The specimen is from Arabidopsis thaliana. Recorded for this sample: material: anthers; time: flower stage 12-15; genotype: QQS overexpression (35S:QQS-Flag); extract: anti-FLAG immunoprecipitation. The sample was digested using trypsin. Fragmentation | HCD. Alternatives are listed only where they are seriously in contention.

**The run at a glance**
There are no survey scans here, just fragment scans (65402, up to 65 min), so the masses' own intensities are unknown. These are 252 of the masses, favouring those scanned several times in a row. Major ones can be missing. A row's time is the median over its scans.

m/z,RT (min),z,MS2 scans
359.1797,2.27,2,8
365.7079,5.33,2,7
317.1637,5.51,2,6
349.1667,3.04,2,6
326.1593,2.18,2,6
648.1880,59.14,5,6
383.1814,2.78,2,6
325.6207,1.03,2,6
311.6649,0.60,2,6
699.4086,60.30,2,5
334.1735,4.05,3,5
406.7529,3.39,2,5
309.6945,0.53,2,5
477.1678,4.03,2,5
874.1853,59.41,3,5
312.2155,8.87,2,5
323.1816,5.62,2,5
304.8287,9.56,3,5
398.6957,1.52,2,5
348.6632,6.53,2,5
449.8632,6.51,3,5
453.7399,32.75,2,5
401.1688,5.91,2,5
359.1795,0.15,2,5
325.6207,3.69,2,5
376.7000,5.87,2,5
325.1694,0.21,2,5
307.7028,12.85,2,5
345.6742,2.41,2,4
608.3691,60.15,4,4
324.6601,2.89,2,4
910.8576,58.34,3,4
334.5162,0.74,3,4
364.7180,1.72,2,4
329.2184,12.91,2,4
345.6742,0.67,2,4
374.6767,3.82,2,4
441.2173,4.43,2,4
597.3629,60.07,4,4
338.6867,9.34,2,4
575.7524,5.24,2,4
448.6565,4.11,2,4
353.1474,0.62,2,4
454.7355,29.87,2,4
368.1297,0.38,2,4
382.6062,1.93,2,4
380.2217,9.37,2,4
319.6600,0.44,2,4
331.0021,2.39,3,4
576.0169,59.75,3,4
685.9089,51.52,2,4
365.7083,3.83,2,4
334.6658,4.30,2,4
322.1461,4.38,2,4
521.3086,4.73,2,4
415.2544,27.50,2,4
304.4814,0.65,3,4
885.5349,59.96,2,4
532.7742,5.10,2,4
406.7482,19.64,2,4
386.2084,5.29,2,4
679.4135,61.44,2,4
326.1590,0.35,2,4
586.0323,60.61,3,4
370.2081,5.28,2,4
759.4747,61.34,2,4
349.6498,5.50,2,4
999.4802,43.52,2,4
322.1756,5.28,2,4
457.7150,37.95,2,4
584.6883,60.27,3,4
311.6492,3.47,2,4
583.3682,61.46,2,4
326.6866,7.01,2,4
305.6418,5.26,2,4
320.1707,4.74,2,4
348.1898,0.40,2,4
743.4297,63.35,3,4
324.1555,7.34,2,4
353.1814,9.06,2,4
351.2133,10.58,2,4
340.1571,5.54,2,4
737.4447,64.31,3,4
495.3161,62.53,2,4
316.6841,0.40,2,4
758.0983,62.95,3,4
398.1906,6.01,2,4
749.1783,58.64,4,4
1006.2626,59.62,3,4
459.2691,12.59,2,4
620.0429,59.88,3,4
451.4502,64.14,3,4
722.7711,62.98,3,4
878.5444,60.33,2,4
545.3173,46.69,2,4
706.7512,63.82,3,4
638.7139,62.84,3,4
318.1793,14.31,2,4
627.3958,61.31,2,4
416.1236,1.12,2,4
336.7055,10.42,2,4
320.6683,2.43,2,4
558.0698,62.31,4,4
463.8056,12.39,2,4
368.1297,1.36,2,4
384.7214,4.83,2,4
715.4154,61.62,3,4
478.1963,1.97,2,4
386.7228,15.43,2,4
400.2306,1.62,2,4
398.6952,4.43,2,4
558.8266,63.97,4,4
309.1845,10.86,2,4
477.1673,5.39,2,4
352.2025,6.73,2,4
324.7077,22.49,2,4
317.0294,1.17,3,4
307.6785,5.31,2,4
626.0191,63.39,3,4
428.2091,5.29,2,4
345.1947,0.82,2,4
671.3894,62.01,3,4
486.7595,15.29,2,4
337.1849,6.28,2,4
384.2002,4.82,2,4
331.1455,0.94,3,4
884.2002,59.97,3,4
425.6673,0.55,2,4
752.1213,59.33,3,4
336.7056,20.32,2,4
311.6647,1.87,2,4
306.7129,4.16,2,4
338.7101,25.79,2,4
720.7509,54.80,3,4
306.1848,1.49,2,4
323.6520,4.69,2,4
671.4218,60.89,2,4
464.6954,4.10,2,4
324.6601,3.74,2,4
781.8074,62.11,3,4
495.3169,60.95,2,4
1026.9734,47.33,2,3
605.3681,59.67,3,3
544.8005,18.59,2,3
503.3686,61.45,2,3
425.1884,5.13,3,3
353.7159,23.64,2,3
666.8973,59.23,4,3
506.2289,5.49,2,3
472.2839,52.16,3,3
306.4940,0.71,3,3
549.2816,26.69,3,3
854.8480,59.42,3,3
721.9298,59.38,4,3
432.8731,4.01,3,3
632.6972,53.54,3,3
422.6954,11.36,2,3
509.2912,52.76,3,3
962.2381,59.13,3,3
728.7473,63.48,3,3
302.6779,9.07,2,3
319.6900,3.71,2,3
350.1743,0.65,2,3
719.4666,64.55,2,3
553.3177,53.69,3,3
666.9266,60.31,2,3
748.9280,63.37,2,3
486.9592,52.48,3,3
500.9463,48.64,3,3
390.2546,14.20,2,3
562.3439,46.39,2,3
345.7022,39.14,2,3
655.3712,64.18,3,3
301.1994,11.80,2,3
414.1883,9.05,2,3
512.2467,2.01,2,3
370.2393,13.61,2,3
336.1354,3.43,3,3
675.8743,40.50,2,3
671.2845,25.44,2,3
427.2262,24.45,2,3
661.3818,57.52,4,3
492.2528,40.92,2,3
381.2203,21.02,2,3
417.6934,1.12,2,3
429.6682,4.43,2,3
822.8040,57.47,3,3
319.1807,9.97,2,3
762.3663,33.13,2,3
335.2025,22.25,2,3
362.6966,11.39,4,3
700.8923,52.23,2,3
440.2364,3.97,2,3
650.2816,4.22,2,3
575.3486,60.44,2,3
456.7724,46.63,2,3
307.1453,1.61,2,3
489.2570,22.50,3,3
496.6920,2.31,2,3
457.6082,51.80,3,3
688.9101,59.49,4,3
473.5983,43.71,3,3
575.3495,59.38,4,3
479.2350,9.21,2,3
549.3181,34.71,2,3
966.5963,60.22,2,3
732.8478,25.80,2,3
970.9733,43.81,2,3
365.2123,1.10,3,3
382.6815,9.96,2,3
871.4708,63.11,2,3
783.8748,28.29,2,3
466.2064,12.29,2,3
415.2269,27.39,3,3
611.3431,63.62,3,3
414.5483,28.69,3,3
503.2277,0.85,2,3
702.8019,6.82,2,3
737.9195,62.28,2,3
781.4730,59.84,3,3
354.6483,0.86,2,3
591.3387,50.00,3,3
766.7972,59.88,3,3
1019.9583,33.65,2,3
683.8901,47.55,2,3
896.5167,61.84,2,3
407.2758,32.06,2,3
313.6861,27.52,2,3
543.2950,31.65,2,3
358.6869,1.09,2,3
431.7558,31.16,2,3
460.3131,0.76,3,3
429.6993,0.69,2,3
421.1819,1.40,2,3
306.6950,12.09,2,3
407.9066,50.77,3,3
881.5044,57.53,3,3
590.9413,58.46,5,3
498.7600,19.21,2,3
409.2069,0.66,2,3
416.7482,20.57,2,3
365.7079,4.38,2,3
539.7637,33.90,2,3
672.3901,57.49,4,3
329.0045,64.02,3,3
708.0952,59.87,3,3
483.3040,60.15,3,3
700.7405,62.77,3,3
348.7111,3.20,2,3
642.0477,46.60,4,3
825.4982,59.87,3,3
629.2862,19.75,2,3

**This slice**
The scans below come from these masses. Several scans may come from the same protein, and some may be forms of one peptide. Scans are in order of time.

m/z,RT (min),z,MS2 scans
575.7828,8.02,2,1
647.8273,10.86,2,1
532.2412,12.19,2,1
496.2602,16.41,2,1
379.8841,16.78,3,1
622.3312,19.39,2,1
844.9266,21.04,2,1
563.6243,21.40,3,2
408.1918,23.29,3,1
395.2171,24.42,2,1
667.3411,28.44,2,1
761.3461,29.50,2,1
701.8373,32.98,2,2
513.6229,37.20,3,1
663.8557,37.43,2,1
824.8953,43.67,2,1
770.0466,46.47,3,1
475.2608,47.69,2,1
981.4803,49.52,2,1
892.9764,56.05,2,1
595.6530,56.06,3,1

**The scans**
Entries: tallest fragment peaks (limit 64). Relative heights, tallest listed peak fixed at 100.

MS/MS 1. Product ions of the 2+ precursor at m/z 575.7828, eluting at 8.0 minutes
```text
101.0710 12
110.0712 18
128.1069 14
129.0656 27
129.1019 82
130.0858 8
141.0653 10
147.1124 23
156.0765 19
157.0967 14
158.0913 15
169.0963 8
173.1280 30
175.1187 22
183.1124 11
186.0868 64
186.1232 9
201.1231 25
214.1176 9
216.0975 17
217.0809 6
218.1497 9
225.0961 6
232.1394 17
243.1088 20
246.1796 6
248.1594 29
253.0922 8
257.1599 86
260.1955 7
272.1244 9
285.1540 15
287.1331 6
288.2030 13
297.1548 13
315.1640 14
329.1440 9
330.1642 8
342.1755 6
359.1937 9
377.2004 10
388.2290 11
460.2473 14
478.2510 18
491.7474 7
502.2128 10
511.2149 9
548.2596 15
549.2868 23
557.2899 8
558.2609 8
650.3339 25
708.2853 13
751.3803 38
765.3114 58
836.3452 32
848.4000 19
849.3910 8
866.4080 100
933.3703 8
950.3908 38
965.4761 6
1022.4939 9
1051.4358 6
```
Sequence: AGGVDTTATETK - 0.99
Ions assigned:
866.4080  y8
257.1599  a4
129.1019  y1-H2O
186.0868  b3
751.3803  y7
248.1594  y2
129.0656  b2
650.3339  y6
147.1124  y1
549.2868  y5
848.4000  y8-H2O
478.2510  y4
285.1540  b4
158.0913  a3
101.0710  a2
377.2004  y3
272.1244  internal GVD
214.1176  internal GGV
359.1937  y3-H2O
329.1440  internal GGVD
1022.4939  y10
130.0858  y1-NH3
965.4761  y9

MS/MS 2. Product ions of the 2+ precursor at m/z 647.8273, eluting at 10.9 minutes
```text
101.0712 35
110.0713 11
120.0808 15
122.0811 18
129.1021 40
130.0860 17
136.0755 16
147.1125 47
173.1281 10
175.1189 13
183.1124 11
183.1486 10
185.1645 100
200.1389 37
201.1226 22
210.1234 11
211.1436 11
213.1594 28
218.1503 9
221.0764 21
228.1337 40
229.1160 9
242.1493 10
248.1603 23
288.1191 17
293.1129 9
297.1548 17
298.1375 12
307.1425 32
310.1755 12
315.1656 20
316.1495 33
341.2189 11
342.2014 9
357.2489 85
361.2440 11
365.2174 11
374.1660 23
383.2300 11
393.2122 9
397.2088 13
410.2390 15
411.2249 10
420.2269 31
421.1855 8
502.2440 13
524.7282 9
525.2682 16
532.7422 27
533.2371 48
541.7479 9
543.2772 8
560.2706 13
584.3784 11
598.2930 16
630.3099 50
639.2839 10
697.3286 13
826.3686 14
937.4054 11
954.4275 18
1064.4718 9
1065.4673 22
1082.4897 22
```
Sequence: VIQQEHYSYK - 0.99
Ions assigned:
185.1645  a2
533.2371  y8-NH3²⁺
147.1125  y1
129.1021  y1-H2O
101.0712  Imm-Q
213.1594  b2
532.7422  y8-H2O²⁺
1065.4673  y8-NH3
1082.4897  y8
954.4275  y7
130.0860  y1-NH3
598.2930  y9²⁺
136.0755  Imm-Y
826.3686  y6
397.2088  y3
560.2706  y4
697.3286  y5
310.1755  y2
110.0713  Imm-H
341.2189  b3
937.4054  y7-NH3
541.7479  y8²⁺
1064.4718  y8-H2O

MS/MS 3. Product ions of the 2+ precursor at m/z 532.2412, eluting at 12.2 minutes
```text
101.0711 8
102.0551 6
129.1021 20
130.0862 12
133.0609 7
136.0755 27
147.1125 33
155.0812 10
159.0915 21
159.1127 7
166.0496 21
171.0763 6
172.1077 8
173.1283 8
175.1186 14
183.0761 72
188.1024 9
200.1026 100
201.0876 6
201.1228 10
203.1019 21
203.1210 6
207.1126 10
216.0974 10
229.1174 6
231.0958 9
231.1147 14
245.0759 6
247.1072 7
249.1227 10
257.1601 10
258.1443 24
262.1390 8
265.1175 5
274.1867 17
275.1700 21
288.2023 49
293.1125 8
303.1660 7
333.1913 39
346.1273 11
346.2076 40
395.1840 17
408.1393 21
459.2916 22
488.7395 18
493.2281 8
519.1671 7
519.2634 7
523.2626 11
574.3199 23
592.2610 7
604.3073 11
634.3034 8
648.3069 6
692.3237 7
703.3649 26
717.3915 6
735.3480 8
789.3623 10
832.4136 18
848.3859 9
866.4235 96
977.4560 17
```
Sequence: NTAEEAWDK - 0.90
Ions assigned:
147.1125  y1
159.0915  Imm-W
129.1021  y1-H2O
130.0862  y1-NH3
216.0974  b2
848.3859  y7
188.1024  a2
262.1390  y2
519.2634  y4
648.3069  y5
102.0551  Imm-E
Probable second peptide in the scan: TEDLSQDVR (2+), giving y1 175.1186, y2 274.1867, b3 346.1273, y5 604.3073, y6 717.3915, y7 832.4136

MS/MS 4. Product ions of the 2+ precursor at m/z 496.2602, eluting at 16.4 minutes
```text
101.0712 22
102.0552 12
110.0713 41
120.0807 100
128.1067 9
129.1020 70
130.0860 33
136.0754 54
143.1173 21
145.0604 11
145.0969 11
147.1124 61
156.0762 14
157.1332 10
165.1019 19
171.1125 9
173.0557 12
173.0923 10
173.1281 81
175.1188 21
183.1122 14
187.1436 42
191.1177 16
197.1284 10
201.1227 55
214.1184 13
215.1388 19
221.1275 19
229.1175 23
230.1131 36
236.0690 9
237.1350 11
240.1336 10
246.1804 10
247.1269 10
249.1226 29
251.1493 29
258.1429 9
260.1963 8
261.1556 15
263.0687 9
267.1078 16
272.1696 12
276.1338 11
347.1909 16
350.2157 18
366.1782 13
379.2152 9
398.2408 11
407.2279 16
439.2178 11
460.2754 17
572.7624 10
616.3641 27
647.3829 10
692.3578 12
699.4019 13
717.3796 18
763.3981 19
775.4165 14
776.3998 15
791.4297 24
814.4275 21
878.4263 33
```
Sequence: IDM[Oxidation]GVLAEK - 0.99
Ions assigned:
129.1020  y1-H2O
147.1124  y1
201.1227  a2
130.0860  y1-NH3
878.4263  y8
616.3641  y6
229.1175  b2
814.4275  y8-CH4SO
763.3981  y7
460.2754  y4
347.1909  y3
699.4019  y7-CH4SO
102.0552  Imm-E
258.1429  y2-H2O

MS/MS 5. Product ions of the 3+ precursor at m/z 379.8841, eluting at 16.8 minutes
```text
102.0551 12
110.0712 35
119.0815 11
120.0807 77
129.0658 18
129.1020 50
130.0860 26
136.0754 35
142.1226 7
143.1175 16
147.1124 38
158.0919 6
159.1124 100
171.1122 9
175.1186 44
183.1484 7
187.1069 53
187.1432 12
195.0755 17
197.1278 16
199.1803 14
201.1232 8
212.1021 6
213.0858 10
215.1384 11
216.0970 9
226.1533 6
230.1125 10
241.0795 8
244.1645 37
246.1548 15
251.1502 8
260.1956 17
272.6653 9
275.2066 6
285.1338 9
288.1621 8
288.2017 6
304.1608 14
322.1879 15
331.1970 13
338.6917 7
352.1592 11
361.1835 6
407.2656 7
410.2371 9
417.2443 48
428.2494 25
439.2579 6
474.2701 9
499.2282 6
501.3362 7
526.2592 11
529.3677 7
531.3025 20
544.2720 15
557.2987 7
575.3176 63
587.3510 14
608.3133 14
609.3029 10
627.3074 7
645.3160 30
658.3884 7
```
Sequence: unknown

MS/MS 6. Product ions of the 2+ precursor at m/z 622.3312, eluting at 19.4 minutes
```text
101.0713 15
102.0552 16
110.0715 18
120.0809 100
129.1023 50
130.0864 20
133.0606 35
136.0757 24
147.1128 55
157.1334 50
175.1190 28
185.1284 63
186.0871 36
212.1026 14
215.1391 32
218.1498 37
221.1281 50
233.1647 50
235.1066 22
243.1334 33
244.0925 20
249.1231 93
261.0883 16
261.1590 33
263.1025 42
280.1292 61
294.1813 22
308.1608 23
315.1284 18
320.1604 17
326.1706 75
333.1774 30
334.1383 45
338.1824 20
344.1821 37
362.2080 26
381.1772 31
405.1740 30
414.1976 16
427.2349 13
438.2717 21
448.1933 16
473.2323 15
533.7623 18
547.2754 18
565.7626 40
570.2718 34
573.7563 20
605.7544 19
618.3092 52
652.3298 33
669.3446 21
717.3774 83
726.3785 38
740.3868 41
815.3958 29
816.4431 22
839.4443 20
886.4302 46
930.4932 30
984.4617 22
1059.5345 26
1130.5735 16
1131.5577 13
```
Sequence: IAENVVAVDGEK - 0.99
Ions assigned:
717.3774  y7
185.1284  b2
147.1128  y1
618.3092  y6
129.1023  y1-H2O
157.1334  a2
930.4932  y9
333.1774  y3
1059.5345  y10
816.4431  y8
130.0864  y1-NH3
547.2754  y5
315.1284  internal AEN
102.0552  Imm-E
414.1976  internal AENV
1130.5735  y11

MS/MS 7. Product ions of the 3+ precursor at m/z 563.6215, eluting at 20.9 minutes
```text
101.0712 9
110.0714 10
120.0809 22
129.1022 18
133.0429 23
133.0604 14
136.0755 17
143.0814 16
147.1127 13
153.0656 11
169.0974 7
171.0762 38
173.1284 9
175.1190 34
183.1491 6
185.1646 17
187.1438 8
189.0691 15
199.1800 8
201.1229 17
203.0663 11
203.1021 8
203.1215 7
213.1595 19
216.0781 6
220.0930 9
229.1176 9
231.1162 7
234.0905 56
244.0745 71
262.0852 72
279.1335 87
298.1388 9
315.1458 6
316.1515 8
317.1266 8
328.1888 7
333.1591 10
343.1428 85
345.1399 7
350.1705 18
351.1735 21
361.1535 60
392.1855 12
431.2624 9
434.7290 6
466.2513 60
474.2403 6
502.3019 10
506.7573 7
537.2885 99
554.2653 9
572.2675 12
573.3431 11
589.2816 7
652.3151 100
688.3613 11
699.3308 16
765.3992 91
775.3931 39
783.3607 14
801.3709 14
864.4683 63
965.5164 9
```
Sequence: KADEGAQTISDAAGNLK - 0.90
Ions assigned:
775.3931  y8
129.1022  y1-H2O
783.3607  b8-H2O
801.3709  b8
147.1127  y1
392.1855  b8-H2O²⁺
572.2675  b6
573.3431  y6
688.3613  y7
502.3019  y5
431.2624  y4
554.2653  b6-H2O
298.1388  b3-NH3
101.0712  Imm-Q

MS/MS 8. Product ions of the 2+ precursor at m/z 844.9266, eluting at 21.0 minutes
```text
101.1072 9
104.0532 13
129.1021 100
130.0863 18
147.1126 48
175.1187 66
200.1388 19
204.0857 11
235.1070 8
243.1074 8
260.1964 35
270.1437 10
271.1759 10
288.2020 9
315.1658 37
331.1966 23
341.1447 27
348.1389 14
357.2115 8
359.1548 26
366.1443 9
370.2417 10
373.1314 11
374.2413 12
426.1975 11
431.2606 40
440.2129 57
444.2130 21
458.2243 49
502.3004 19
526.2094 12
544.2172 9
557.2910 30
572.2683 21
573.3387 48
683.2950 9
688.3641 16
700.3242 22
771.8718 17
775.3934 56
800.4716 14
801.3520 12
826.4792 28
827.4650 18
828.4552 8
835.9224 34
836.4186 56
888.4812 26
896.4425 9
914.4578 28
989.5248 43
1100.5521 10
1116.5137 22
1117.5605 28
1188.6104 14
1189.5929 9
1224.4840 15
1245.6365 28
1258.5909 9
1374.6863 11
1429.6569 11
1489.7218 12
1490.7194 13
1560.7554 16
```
The same neutral mass as scan 7, at another charge and at about the same time. Recurring here: scan 7's b6, y1, y4, y5, y6, y7 and y8.
Sequence: KADEGAQTISDAAGNLK - 0.99
Ions assigned:
129.1021  y1-H2O
775.3934  y8
836.4186  precursor-NH3²⁺
573.3387  y6
147.1126  y1
989.5248  y10
431.2606  y4
315.1658  b3
260.1964  y2
835.9224  precursor-H2O²⁺
914.4578  b9
1245.6365  y13
888.4812  y9
700.3242  b7
1116.5137  b11
444.2130  b4
572.2683  b6
502.3004  y5
200.1388  b2
130.0863  y1-NH3
771.8718  b16²⁺
1560.7554  y16
688.3641  y7
1188.6104  y12
1490.7194  y15 isotope
374.2413  y3
1489.7218  y15
426.1975  b4-H2O
1374.6863  y14
1429.6569  b15
1100.5521  y11-NH3
1258.5909  b13
896.4425  b9-H2O
101.1072  a1
683.2950  b7-NH3
243.1074  internal AGN
357.2115  y3-NH3

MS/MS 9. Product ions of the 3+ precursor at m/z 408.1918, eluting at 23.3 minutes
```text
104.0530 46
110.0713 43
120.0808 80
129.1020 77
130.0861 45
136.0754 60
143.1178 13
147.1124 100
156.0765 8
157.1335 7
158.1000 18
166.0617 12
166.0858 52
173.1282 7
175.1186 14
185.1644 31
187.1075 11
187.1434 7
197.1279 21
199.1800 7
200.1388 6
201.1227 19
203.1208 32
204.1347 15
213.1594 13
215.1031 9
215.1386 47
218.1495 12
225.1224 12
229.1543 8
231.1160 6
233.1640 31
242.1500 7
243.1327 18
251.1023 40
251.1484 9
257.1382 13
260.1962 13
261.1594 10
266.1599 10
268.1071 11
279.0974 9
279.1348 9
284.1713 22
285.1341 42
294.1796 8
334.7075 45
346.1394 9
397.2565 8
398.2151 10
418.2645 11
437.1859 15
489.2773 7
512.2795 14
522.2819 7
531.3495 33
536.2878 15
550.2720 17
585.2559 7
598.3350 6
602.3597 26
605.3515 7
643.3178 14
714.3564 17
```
Sequence: MVDYAMDIHK - 0.99
Ions assigned:
147.1124  y1
129.1020  y1-H2O
136.0754  Imm-Y
104.0530  Imm-M
130.0861  y1-NH3
110.0713  Imm-H
203.1208  a2
284.1713  y2
714.3564  y6
643.3178  y5
512.2795  y4
266.1599  y2-H2O
346.1394  b3
397.2565  y3
231.1160  b2

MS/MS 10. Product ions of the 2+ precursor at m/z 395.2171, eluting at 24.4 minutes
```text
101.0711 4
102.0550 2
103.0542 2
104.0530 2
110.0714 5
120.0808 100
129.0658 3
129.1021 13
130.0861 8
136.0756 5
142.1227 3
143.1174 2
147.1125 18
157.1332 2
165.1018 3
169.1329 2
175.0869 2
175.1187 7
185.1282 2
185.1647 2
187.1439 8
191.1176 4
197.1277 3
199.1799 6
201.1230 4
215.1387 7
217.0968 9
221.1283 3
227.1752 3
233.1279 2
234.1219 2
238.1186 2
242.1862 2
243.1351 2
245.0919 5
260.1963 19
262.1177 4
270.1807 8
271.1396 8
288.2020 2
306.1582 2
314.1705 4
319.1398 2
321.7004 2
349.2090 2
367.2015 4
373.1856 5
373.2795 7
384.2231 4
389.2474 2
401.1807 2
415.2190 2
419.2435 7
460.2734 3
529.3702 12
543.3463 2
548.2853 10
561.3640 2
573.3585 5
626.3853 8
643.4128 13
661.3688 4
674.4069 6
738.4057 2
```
Sequence: GALELMR - 0.85; alternatively none of these - 0.15
Ions assigned:
548.2853  y4
175.1187  y1
419.2435  y3
661.3688  y5
101.0711  a2
129.0658  b2
102.0550  Imm-E
306.1582  y2
104.0530  Imm-M
Probable second peptide in the scan: FNGVILK (2+), giving y1 147.1125, y2 260.1963, b2 262.1177, b3 319.1398, y3 373.2795, y5 529.3702, y6 643.4128

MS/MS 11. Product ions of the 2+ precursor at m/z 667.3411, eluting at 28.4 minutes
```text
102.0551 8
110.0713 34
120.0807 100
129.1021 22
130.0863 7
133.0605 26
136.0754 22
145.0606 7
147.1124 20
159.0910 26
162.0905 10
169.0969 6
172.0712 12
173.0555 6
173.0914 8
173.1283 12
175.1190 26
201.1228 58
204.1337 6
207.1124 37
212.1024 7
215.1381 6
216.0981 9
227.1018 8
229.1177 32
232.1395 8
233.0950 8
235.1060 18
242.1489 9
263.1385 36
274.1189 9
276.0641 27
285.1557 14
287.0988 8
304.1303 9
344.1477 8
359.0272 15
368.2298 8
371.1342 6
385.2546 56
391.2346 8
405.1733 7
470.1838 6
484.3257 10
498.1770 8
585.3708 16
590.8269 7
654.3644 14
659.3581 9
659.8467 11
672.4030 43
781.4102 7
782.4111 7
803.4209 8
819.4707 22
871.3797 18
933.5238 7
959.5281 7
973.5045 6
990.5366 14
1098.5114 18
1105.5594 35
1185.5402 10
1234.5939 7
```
Sequence: VEDGNFSTVPLR - 0.99
Ions assigned:
120.0807  Imm-F
201.1228  a2
385.2546  y3
672.4030  y6
207.1124  internal FS-CO
1105.5594  y10
229.1177  b2
175.1190  y1
819.4707  y7
235.1060  internal FS
585.3708  y5
990.5366  y9
172.0712  internal GN
484.3257  y4
102.0551  Imm-E
368.2298  y3-NH3
287.0988  internal DGN
344.1477  b3
498.1770  b5-NH3
933.5238  y8
145.0606  internal DG-CO
1234.5939  y11
973.5045  y9-NH3
173.0555  internal DG

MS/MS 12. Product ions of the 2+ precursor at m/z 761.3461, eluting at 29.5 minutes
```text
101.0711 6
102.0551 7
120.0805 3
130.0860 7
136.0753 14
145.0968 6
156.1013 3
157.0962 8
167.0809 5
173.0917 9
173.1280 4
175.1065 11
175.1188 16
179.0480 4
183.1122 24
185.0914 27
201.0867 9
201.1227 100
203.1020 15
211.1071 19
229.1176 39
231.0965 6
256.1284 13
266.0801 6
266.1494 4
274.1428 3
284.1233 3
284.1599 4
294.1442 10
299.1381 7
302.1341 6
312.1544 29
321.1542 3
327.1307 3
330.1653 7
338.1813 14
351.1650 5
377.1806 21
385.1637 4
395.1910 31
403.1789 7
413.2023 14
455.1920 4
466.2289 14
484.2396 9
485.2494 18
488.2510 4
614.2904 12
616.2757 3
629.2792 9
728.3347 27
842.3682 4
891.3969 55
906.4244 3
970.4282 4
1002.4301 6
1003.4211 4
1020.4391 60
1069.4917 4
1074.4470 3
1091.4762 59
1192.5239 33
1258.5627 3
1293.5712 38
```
Sequence: EVTTAEYNEFYR - 0.99
Ions assigned:
201.1227  a2
1020.4391  y7
1091.4762  y8
891.3969  y6
229.1176  b2
1293.5712  y10
1192.5239  y9
312.1544  b3-H2O
185.0914  internal TT-H2O
728.3347  y5
211.1071  b2-H2O
485.2494  y3
175.1188  y1
203.1020  internal TT
338.1813  y2
136.0753  Imm-Y
413.2023  b4-H2O
614.2904  y4
175.1065  internal TT-CO
173.0917  internal TA
201.0867  internal AE
484.2396  b5-H2O
403.1789  internal TTAE
330.1653  b3
102.0551  a1
302.1341  internal TAE
1002.4301  y7-H2O
145.0968  internal TA-CO
1003.4211  y7-NH3
284.1233  internal TAE-H2O
120.0805  Imm-F
321.1542  y2-NH3
1074.4470  y8-NH3

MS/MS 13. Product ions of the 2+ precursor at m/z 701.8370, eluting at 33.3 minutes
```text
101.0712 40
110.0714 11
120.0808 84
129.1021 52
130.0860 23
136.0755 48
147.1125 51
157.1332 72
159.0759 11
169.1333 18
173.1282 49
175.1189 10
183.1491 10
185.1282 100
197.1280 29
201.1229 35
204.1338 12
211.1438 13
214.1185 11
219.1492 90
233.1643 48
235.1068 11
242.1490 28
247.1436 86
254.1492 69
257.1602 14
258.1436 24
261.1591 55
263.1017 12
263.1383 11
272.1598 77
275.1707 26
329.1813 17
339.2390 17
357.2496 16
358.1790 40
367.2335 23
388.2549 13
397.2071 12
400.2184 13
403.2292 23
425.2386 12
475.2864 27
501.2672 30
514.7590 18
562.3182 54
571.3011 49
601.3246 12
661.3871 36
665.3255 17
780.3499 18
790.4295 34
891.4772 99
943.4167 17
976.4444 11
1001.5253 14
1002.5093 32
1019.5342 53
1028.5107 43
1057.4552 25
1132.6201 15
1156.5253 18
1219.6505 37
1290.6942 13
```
Sequence: VFVNYDFDGAQK - 0.99
Ions assigned:
219.1492  a2
247.1436  b2
120.0808  Imm-F
129.1021  y1-H2O
147.1125  y1
136.0755  Imm-Y
101.0712  Imm-Q
275.1707  y2
1057.4552  b9
258.1436  y2-NH3
130.0860  y1-NH3
403.2292  y4
780.3499  y7
1156.5253  y10
329.1813  y3-NH3
943.4167  y8
665.3255  y6
257.1602  y2-H2O

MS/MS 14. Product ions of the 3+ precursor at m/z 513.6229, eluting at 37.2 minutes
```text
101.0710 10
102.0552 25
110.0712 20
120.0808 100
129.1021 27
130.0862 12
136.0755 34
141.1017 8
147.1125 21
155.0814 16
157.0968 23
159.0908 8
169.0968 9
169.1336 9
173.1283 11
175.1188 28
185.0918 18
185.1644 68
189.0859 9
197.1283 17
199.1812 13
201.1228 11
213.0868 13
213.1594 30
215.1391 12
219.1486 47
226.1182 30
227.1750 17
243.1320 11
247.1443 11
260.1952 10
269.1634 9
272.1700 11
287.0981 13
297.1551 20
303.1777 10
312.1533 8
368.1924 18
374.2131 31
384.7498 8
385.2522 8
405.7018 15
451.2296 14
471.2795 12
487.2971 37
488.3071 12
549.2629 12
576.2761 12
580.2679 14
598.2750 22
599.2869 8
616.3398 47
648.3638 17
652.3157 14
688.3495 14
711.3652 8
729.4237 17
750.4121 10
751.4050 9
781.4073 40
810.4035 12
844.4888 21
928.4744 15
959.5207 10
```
Sequence: IVPGAAATEIELAQR - 0.99
Ions assigned:
185.1644  a2
616.3398  y5
487.2971  y4
374.2131  y3
213.1594  b2
226.1182  internal PGA
175.1188  y1
102.0552  Imm-E
297.1551  internal PGAA
368.1924  internal PGAAA
729.4237  y6
303.1777  y2
959.5207  y8
101.0710  Imm-Q

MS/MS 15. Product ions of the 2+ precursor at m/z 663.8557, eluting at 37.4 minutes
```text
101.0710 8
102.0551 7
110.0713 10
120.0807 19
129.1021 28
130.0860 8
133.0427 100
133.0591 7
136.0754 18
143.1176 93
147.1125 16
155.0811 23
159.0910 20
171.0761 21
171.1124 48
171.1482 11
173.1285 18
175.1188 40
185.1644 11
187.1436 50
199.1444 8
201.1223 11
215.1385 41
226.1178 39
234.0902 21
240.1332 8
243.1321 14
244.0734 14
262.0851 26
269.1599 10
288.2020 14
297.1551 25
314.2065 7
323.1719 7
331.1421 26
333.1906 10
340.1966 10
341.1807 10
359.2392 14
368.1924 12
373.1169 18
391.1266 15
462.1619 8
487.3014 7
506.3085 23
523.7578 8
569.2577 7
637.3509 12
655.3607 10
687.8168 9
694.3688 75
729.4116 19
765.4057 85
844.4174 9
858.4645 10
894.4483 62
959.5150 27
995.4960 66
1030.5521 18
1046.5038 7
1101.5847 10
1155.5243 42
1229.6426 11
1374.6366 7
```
Relative to scan 14, this peptide measures about 212.15 Da lighter. The peaks in common include that scan's y1, y4 and y8.
Sequence: PGAAATEIELAQR - 0.99
Ions assigned:
175.1188  y1
226.1178  b3
959.5150  y8
297.1551  b4
155.0811  b2
1030.5521  y9
368.1924  b5
1229.6426  y12
269.1599  a4
858.4645  y7
340.1966  a5
1101.5847  y10
101.0710  Imm-Q
102.0551  Imm-E
487.3014  y4

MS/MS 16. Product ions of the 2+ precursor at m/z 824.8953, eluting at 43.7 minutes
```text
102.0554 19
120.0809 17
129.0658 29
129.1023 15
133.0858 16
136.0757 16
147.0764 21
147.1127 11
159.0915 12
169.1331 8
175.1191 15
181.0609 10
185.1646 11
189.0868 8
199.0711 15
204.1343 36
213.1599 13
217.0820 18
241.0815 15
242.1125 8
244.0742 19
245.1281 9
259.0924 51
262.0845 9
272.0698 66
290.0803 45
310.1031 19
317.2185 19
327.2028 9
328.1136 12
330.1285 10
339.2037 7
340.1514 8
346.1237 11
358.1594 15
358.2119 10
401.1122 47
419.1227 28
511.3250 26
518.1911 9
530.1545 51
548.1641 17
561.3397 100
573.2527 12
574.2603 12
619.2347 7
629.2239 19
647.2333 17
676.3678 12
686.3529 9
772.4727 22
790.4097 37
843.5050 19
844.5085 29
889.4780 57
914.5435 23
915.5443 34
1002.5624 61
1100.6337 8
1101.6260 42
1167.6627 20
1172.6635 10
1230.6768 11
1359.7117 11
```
Sequence: EC[Carbamidomethyl]EEVIVNDPFLGK - 0.99
Ions assigned:
561.3397  y5
272.0698  b2-H2O
1002.5624  y9
889.4780  y8
530.1545  b4-H2O
259.0924  internal EE
401.1122  b3-H2O
290.0803  b2
1101.6260  y10
790.4097  y7
204.1343  y2
419.1227  b3
317.2185  y3
102.0554  a1
629.2239  b5-H2O
548.1641  b4
647.2333  b5
120.0809  Imm-F
129.1023  y1-H2O
241.0815  internal EE-H2O
358.1594  internal EEV
213.1599  internal VI
676.3678  y6
147.1127  y1
1359.7117  y12
1230.6768  y11
185.1646  internal VI-CO
358.2119  internal PFL
518.1911  internal C[Carbamidomethyl]EEV
262.0845  a2
327.2028  internal IVN
245.1281  internal PF
340.1514  internal EEV-H2O
619.2347  a5
Probable second peptide in the scan: SEEEAWAAGGSGILLR (2+), giving y1 175.1191, b2 217.0820, b3 346.1237, y8 772.4727, y9 843.5050, y10 914.5435

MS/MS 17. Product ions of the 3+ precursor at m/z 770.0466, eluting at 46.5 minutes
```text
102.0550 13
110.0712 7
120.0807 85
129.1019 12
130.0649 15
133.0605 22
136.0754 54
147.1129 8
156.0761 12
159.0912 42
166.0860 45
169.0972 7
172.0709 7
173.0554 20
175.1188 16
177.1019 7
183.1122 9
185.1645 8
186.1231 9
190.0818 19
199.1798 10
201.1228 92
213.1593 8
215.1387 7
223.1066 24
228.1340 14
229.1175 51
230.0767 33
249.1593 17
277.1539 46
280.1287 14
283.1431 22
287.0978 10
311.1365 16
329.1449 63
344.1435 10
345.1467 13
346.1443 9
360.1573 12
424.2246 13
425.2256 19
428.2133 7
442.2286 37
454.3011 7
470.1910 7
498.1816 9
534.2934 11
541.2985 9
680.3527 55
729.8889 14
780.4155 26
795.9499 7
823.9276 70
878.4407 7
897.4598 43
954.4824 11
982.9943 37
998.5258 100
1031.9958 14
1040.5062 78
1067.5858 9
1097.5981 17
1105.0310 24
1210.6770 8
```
Against scan 11, this peptide measures about 974.45 Da heavier. The peaks in common include scan 11's b2, b3 and y1.
Sequence: VEDGNFSTVPLRDEFLENAR - 0.99
Ions assigned:
201.1228  a2
120.0807  Imm-F
1040.5062  y18²⁺
823.9276  y14²⁺
680.3527  y11²⁺
229.1175  b2
897.4598  y15²⁺
982.9943  y17²⁺
780.4155  y13²⁺
1105.0310  y19²⁺
173.0554  internal DG
175.1188  y1
1031.9958  b18²⁺
729.8889  y12²⁺
102.0550  Imm-E
954.4824  y16²⁺
344.1435  b3
287.0978  internal DGN
498.1816  b5-NH3
878.4407  y7
428.2133  internal LENA
172.0709  internal GN

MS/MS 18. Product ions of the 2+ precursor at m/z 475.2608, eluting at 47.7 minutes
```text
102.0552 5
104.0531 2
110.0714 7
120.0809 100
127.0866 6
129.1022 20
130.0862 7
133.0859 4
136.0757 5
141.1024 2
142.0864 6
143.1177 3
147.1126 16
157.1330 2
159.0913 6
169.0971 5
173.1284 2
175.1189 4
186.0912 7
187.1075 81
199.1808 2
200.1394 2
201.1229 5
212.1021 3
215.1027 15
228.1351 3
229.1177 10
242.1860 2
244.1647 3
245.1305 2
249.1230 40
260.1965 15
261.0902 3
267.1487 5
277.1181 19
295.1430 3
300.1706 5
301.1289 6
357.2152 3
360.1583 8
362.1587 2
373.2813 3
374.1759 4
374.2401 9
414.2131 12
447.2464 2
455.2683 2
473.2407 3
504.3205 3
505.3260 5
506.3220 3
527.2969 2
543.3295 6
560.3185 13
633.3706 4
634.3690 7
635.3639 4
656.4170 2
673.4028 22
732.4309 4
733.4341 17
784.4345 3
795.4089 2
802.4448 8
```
Sequence: FELWNLK - 0.99
Ions assigned:
120.0809  Imm-F
249.1230  a2
673.4028  y5
129.1022  y1-H2O
277.1181  b2
147.1126  y1
260.1965  y2
560.3185  y4
414.2131  internal LWN
374.2401  y3
802.4448  y6
130.0862  y1-NH3
159.0913  Imm-W
301.1289  internal WN
300.1706  internal LW
102.0552  Imm-E
357.2152  y3-NH3
784.4345  y6-H2O
228.1351  internal NL
242.1860  y2-H2O
200.1394  internal NL-CO
527.2969  internal LWNL

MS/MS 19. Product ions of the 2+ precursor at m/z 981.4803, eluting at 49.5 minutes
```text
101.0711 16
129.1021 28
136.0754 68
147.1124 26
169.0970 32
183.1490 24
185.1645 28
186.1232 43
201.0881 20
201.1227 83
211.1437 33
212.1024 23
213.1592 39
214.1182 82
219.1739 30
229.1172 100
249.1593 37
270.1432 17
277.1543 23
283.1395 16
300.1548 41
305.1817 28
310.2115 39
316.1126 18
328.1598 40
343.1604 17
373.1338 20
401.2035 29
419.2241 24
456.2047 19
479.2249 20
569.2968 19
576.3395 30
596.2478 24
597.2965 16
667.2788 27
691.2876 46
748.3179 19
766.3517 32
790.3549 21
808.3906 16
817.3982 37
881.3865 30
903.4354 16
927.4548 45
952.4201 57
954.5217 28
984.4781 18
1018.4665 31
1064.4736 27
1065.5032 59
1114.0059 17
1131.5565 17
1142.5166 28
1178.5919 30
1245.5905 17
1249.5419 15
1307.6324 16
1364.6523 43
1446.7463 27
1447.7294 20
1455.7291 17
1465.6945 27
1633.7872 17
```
Sequence: VNNPATGEIIADVAC[Carbamidomethyl]MGTK via the M+1 peak - 0.90
Ions assigned:
214.1182  b2
1065.5032  y10
952.4201  y9
1364.6523  y13
186.1232  a2
300.1548  internal GEI
328.1598  b3
817.3982  y16²⁺
766.3517  y7
1178.5919  y11
881.3865  y8
401.2035  internal TGEI
305.1817  y3
129.1021  y1-H2O
667.2788  y6
1465.6945  y14
147.1124  y1
596.2478  y5
479.2249  b5-NH3
456.2047  internal PATGE
1633.7872  y16
270.1432  internal PAT
808.3906  y16-H2O²⁺
1307.6324  y12
283.1395  internal NPA
597.2965  b6

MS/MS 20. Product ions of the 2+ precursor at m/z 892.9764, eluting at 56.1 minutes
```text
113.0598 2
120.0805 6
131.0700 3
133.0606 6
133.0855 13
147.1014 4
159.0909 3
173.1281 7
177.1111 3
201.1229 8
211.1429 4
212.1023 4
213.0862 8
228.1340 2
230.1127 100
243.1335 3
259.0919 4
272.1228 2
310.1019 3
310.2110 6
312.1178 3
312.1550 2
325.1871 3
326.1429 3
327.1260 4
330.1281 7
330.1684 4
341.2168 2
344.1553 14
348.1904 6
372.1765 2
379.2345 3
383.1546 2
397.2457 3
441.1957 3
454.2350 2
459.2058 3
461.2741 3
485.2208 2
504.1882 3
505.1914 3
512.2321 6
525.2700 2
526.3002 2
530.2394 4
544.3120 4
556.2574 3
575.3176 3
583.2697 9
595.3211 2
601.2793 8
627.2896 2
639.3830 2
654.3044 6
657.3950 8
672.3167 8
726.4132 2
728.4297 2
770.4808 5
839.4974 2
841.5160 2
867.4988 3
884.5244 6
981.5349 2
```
Sequence: SLEEAAAPLVSFLLNPN - 0.99
Ions assigned:
230.1127  y2
344.1553  y3
583.2697  b6-H2O
201.1229  b2
601.2793  b6
657.3950  internal PLVSFL
213.0862  y2-NH3
672.3167  b7
330.1281  internal EEA
173.1281  a2
310.2110  internal PLV
512.2321  b5-H2O
120.0805  Imm-F
133.0606  y1
348.1904  internal SFL
654.3044  b7-H2O
327.1260  y3-NH3
211.1429  internal PL
259.0919  internal EE
212.1023  y2-H2O
530.2394  b5
544.3120  internal PLVSF
330.1684  b3
459.2058  b4
326.1429  y3-H2O
441.1957  b4-H2O
312.1178  internal EEA-H2O
397.2457  internal PLVS
243.1335  internal LE
461.2741  internal SFLL
325.1871  internal LNP
372.1765  internal LEE
341.2168  internal LLN
272.1228  internal EAA
981.5349  b10
228.1340  internal LN
312.1550  b3-H2O

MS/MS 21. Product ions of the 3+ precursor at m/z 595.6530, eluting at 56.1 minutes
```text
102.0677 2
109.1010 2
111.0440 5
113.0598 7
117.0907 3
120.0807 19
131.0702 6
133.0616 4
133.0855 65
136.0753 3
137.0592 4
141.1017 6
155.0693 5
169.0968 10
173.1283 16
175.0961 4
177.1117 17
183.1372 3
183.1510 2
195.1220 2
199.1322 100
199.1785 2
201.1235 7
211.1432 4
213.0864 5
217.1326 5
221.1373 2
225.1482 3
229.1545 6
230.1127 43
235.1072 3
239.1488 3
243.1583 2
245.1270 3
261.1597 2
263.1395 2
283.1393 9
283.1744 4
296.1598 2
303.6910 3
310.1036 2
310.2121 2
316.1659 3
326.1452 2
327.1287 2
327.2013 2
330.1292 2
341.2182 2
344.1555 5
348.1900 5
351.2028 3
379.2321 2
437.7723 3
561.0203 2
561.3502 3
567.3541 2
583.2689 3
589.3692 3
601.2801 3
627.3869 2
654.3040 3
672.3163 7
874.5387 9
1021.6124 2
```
The same neutral mass as scan 20, at another charge and at about the same time. The peaks in common include scan 20's b2, b6, b7, y1, y2 and y3.
Sequence: SLEEAAAPLVSFLLNPN - 0.90
Ions assigned:
230.1127  y2
120.0807  Imm-F
173.1283  a2
201.1235  b2
672.3163  b7
213.0864  y2-NH3
344.1555  y3
348.1900  internal SFL
133.0616  y1
601.2801  b6
583.2689  b6-H2O
654.3040  b7-H2O
327.1287  y3-NH3
330.1292  internal EEA
310.2121  internal PLV
326.1452  y3-H2O
341.2182  internal LLN

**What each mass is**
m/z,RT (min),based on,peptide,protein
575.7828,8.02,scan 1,AGGVDTTATETK,CCT8
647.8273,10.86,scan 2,VIQQEHYSYK,TIF3E1
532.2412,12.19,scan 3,NTAEEAWDK,At4g13230
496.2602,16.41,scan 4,IDM[Oxidation]GVLAEK,TIF3E1
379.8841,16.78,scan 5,not assigned,-
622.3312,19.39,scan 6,IAENVVAVDGEK,LESV
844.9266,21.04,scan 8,KADEGAQTISDAAGNLK,At4g13230
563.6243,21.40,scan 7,KADEGAQTISDAAGNLK,At4g13230
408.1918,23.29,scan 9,MVDYAMDIHK,TIF3E1
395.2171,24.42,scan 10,GALELMR,Uncharacterized protein (A0A178ULT4)
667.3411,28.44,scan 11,VEDGNFSTVPLR,TIF3E1
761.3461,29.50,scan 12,EVTTAEYNEFYR,HSP90-6
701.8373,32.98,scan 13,VFVNYDFDGAQK,TIF3E1
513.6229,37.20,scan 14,IVPGAAATEIELAQR,CCT8
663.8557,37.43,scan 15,PGAAATEIELAQR,CCT8
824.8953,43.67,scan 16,EC[Carbamidomethyl]EEVIVNDPFLGK,TIF3E1
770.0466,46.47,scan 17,VEDGNFSTVPLRDEFLENAR,TIF3E1
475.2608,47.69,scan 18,FELWNLK,VHA-a3
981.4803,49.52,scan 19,VNNPATGEIIADVAC[Carbamidomethyl]MGTK via the M+1 peak,-
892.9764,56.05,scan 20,SLEEAAAPLVSFLLNPN,TIF3E1
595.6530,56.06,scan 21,SLEEAAAPLVSFLLNPN,TIF3E1

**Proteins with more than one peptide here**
- Scans 1, 14 and 15: 3 peptides of T-complex protein 1 subunit theta (CCT8, Q94K05). These scans cover residues 246-257 and 411-425 of its 549 residues.
- Scans 2, 4, 9, 11, 13, 16, 17, 20 and 21: 8 peptides of Eukaryotic translation initiation factor 3 subunit E (TIF3E1, Q9C5Z3). These scans cover residues 54-63, 88-104, 278-287, 297-308, 312-325, 327-346 and 360-368 of its 441 residues.
- Scans 3, 7 and 8: 2 peptides of Uncharacterized protein At4g13230 (At4g13230, Q8LFD5). These scans cover residues 51-67 and 72-80 of its 120 residues.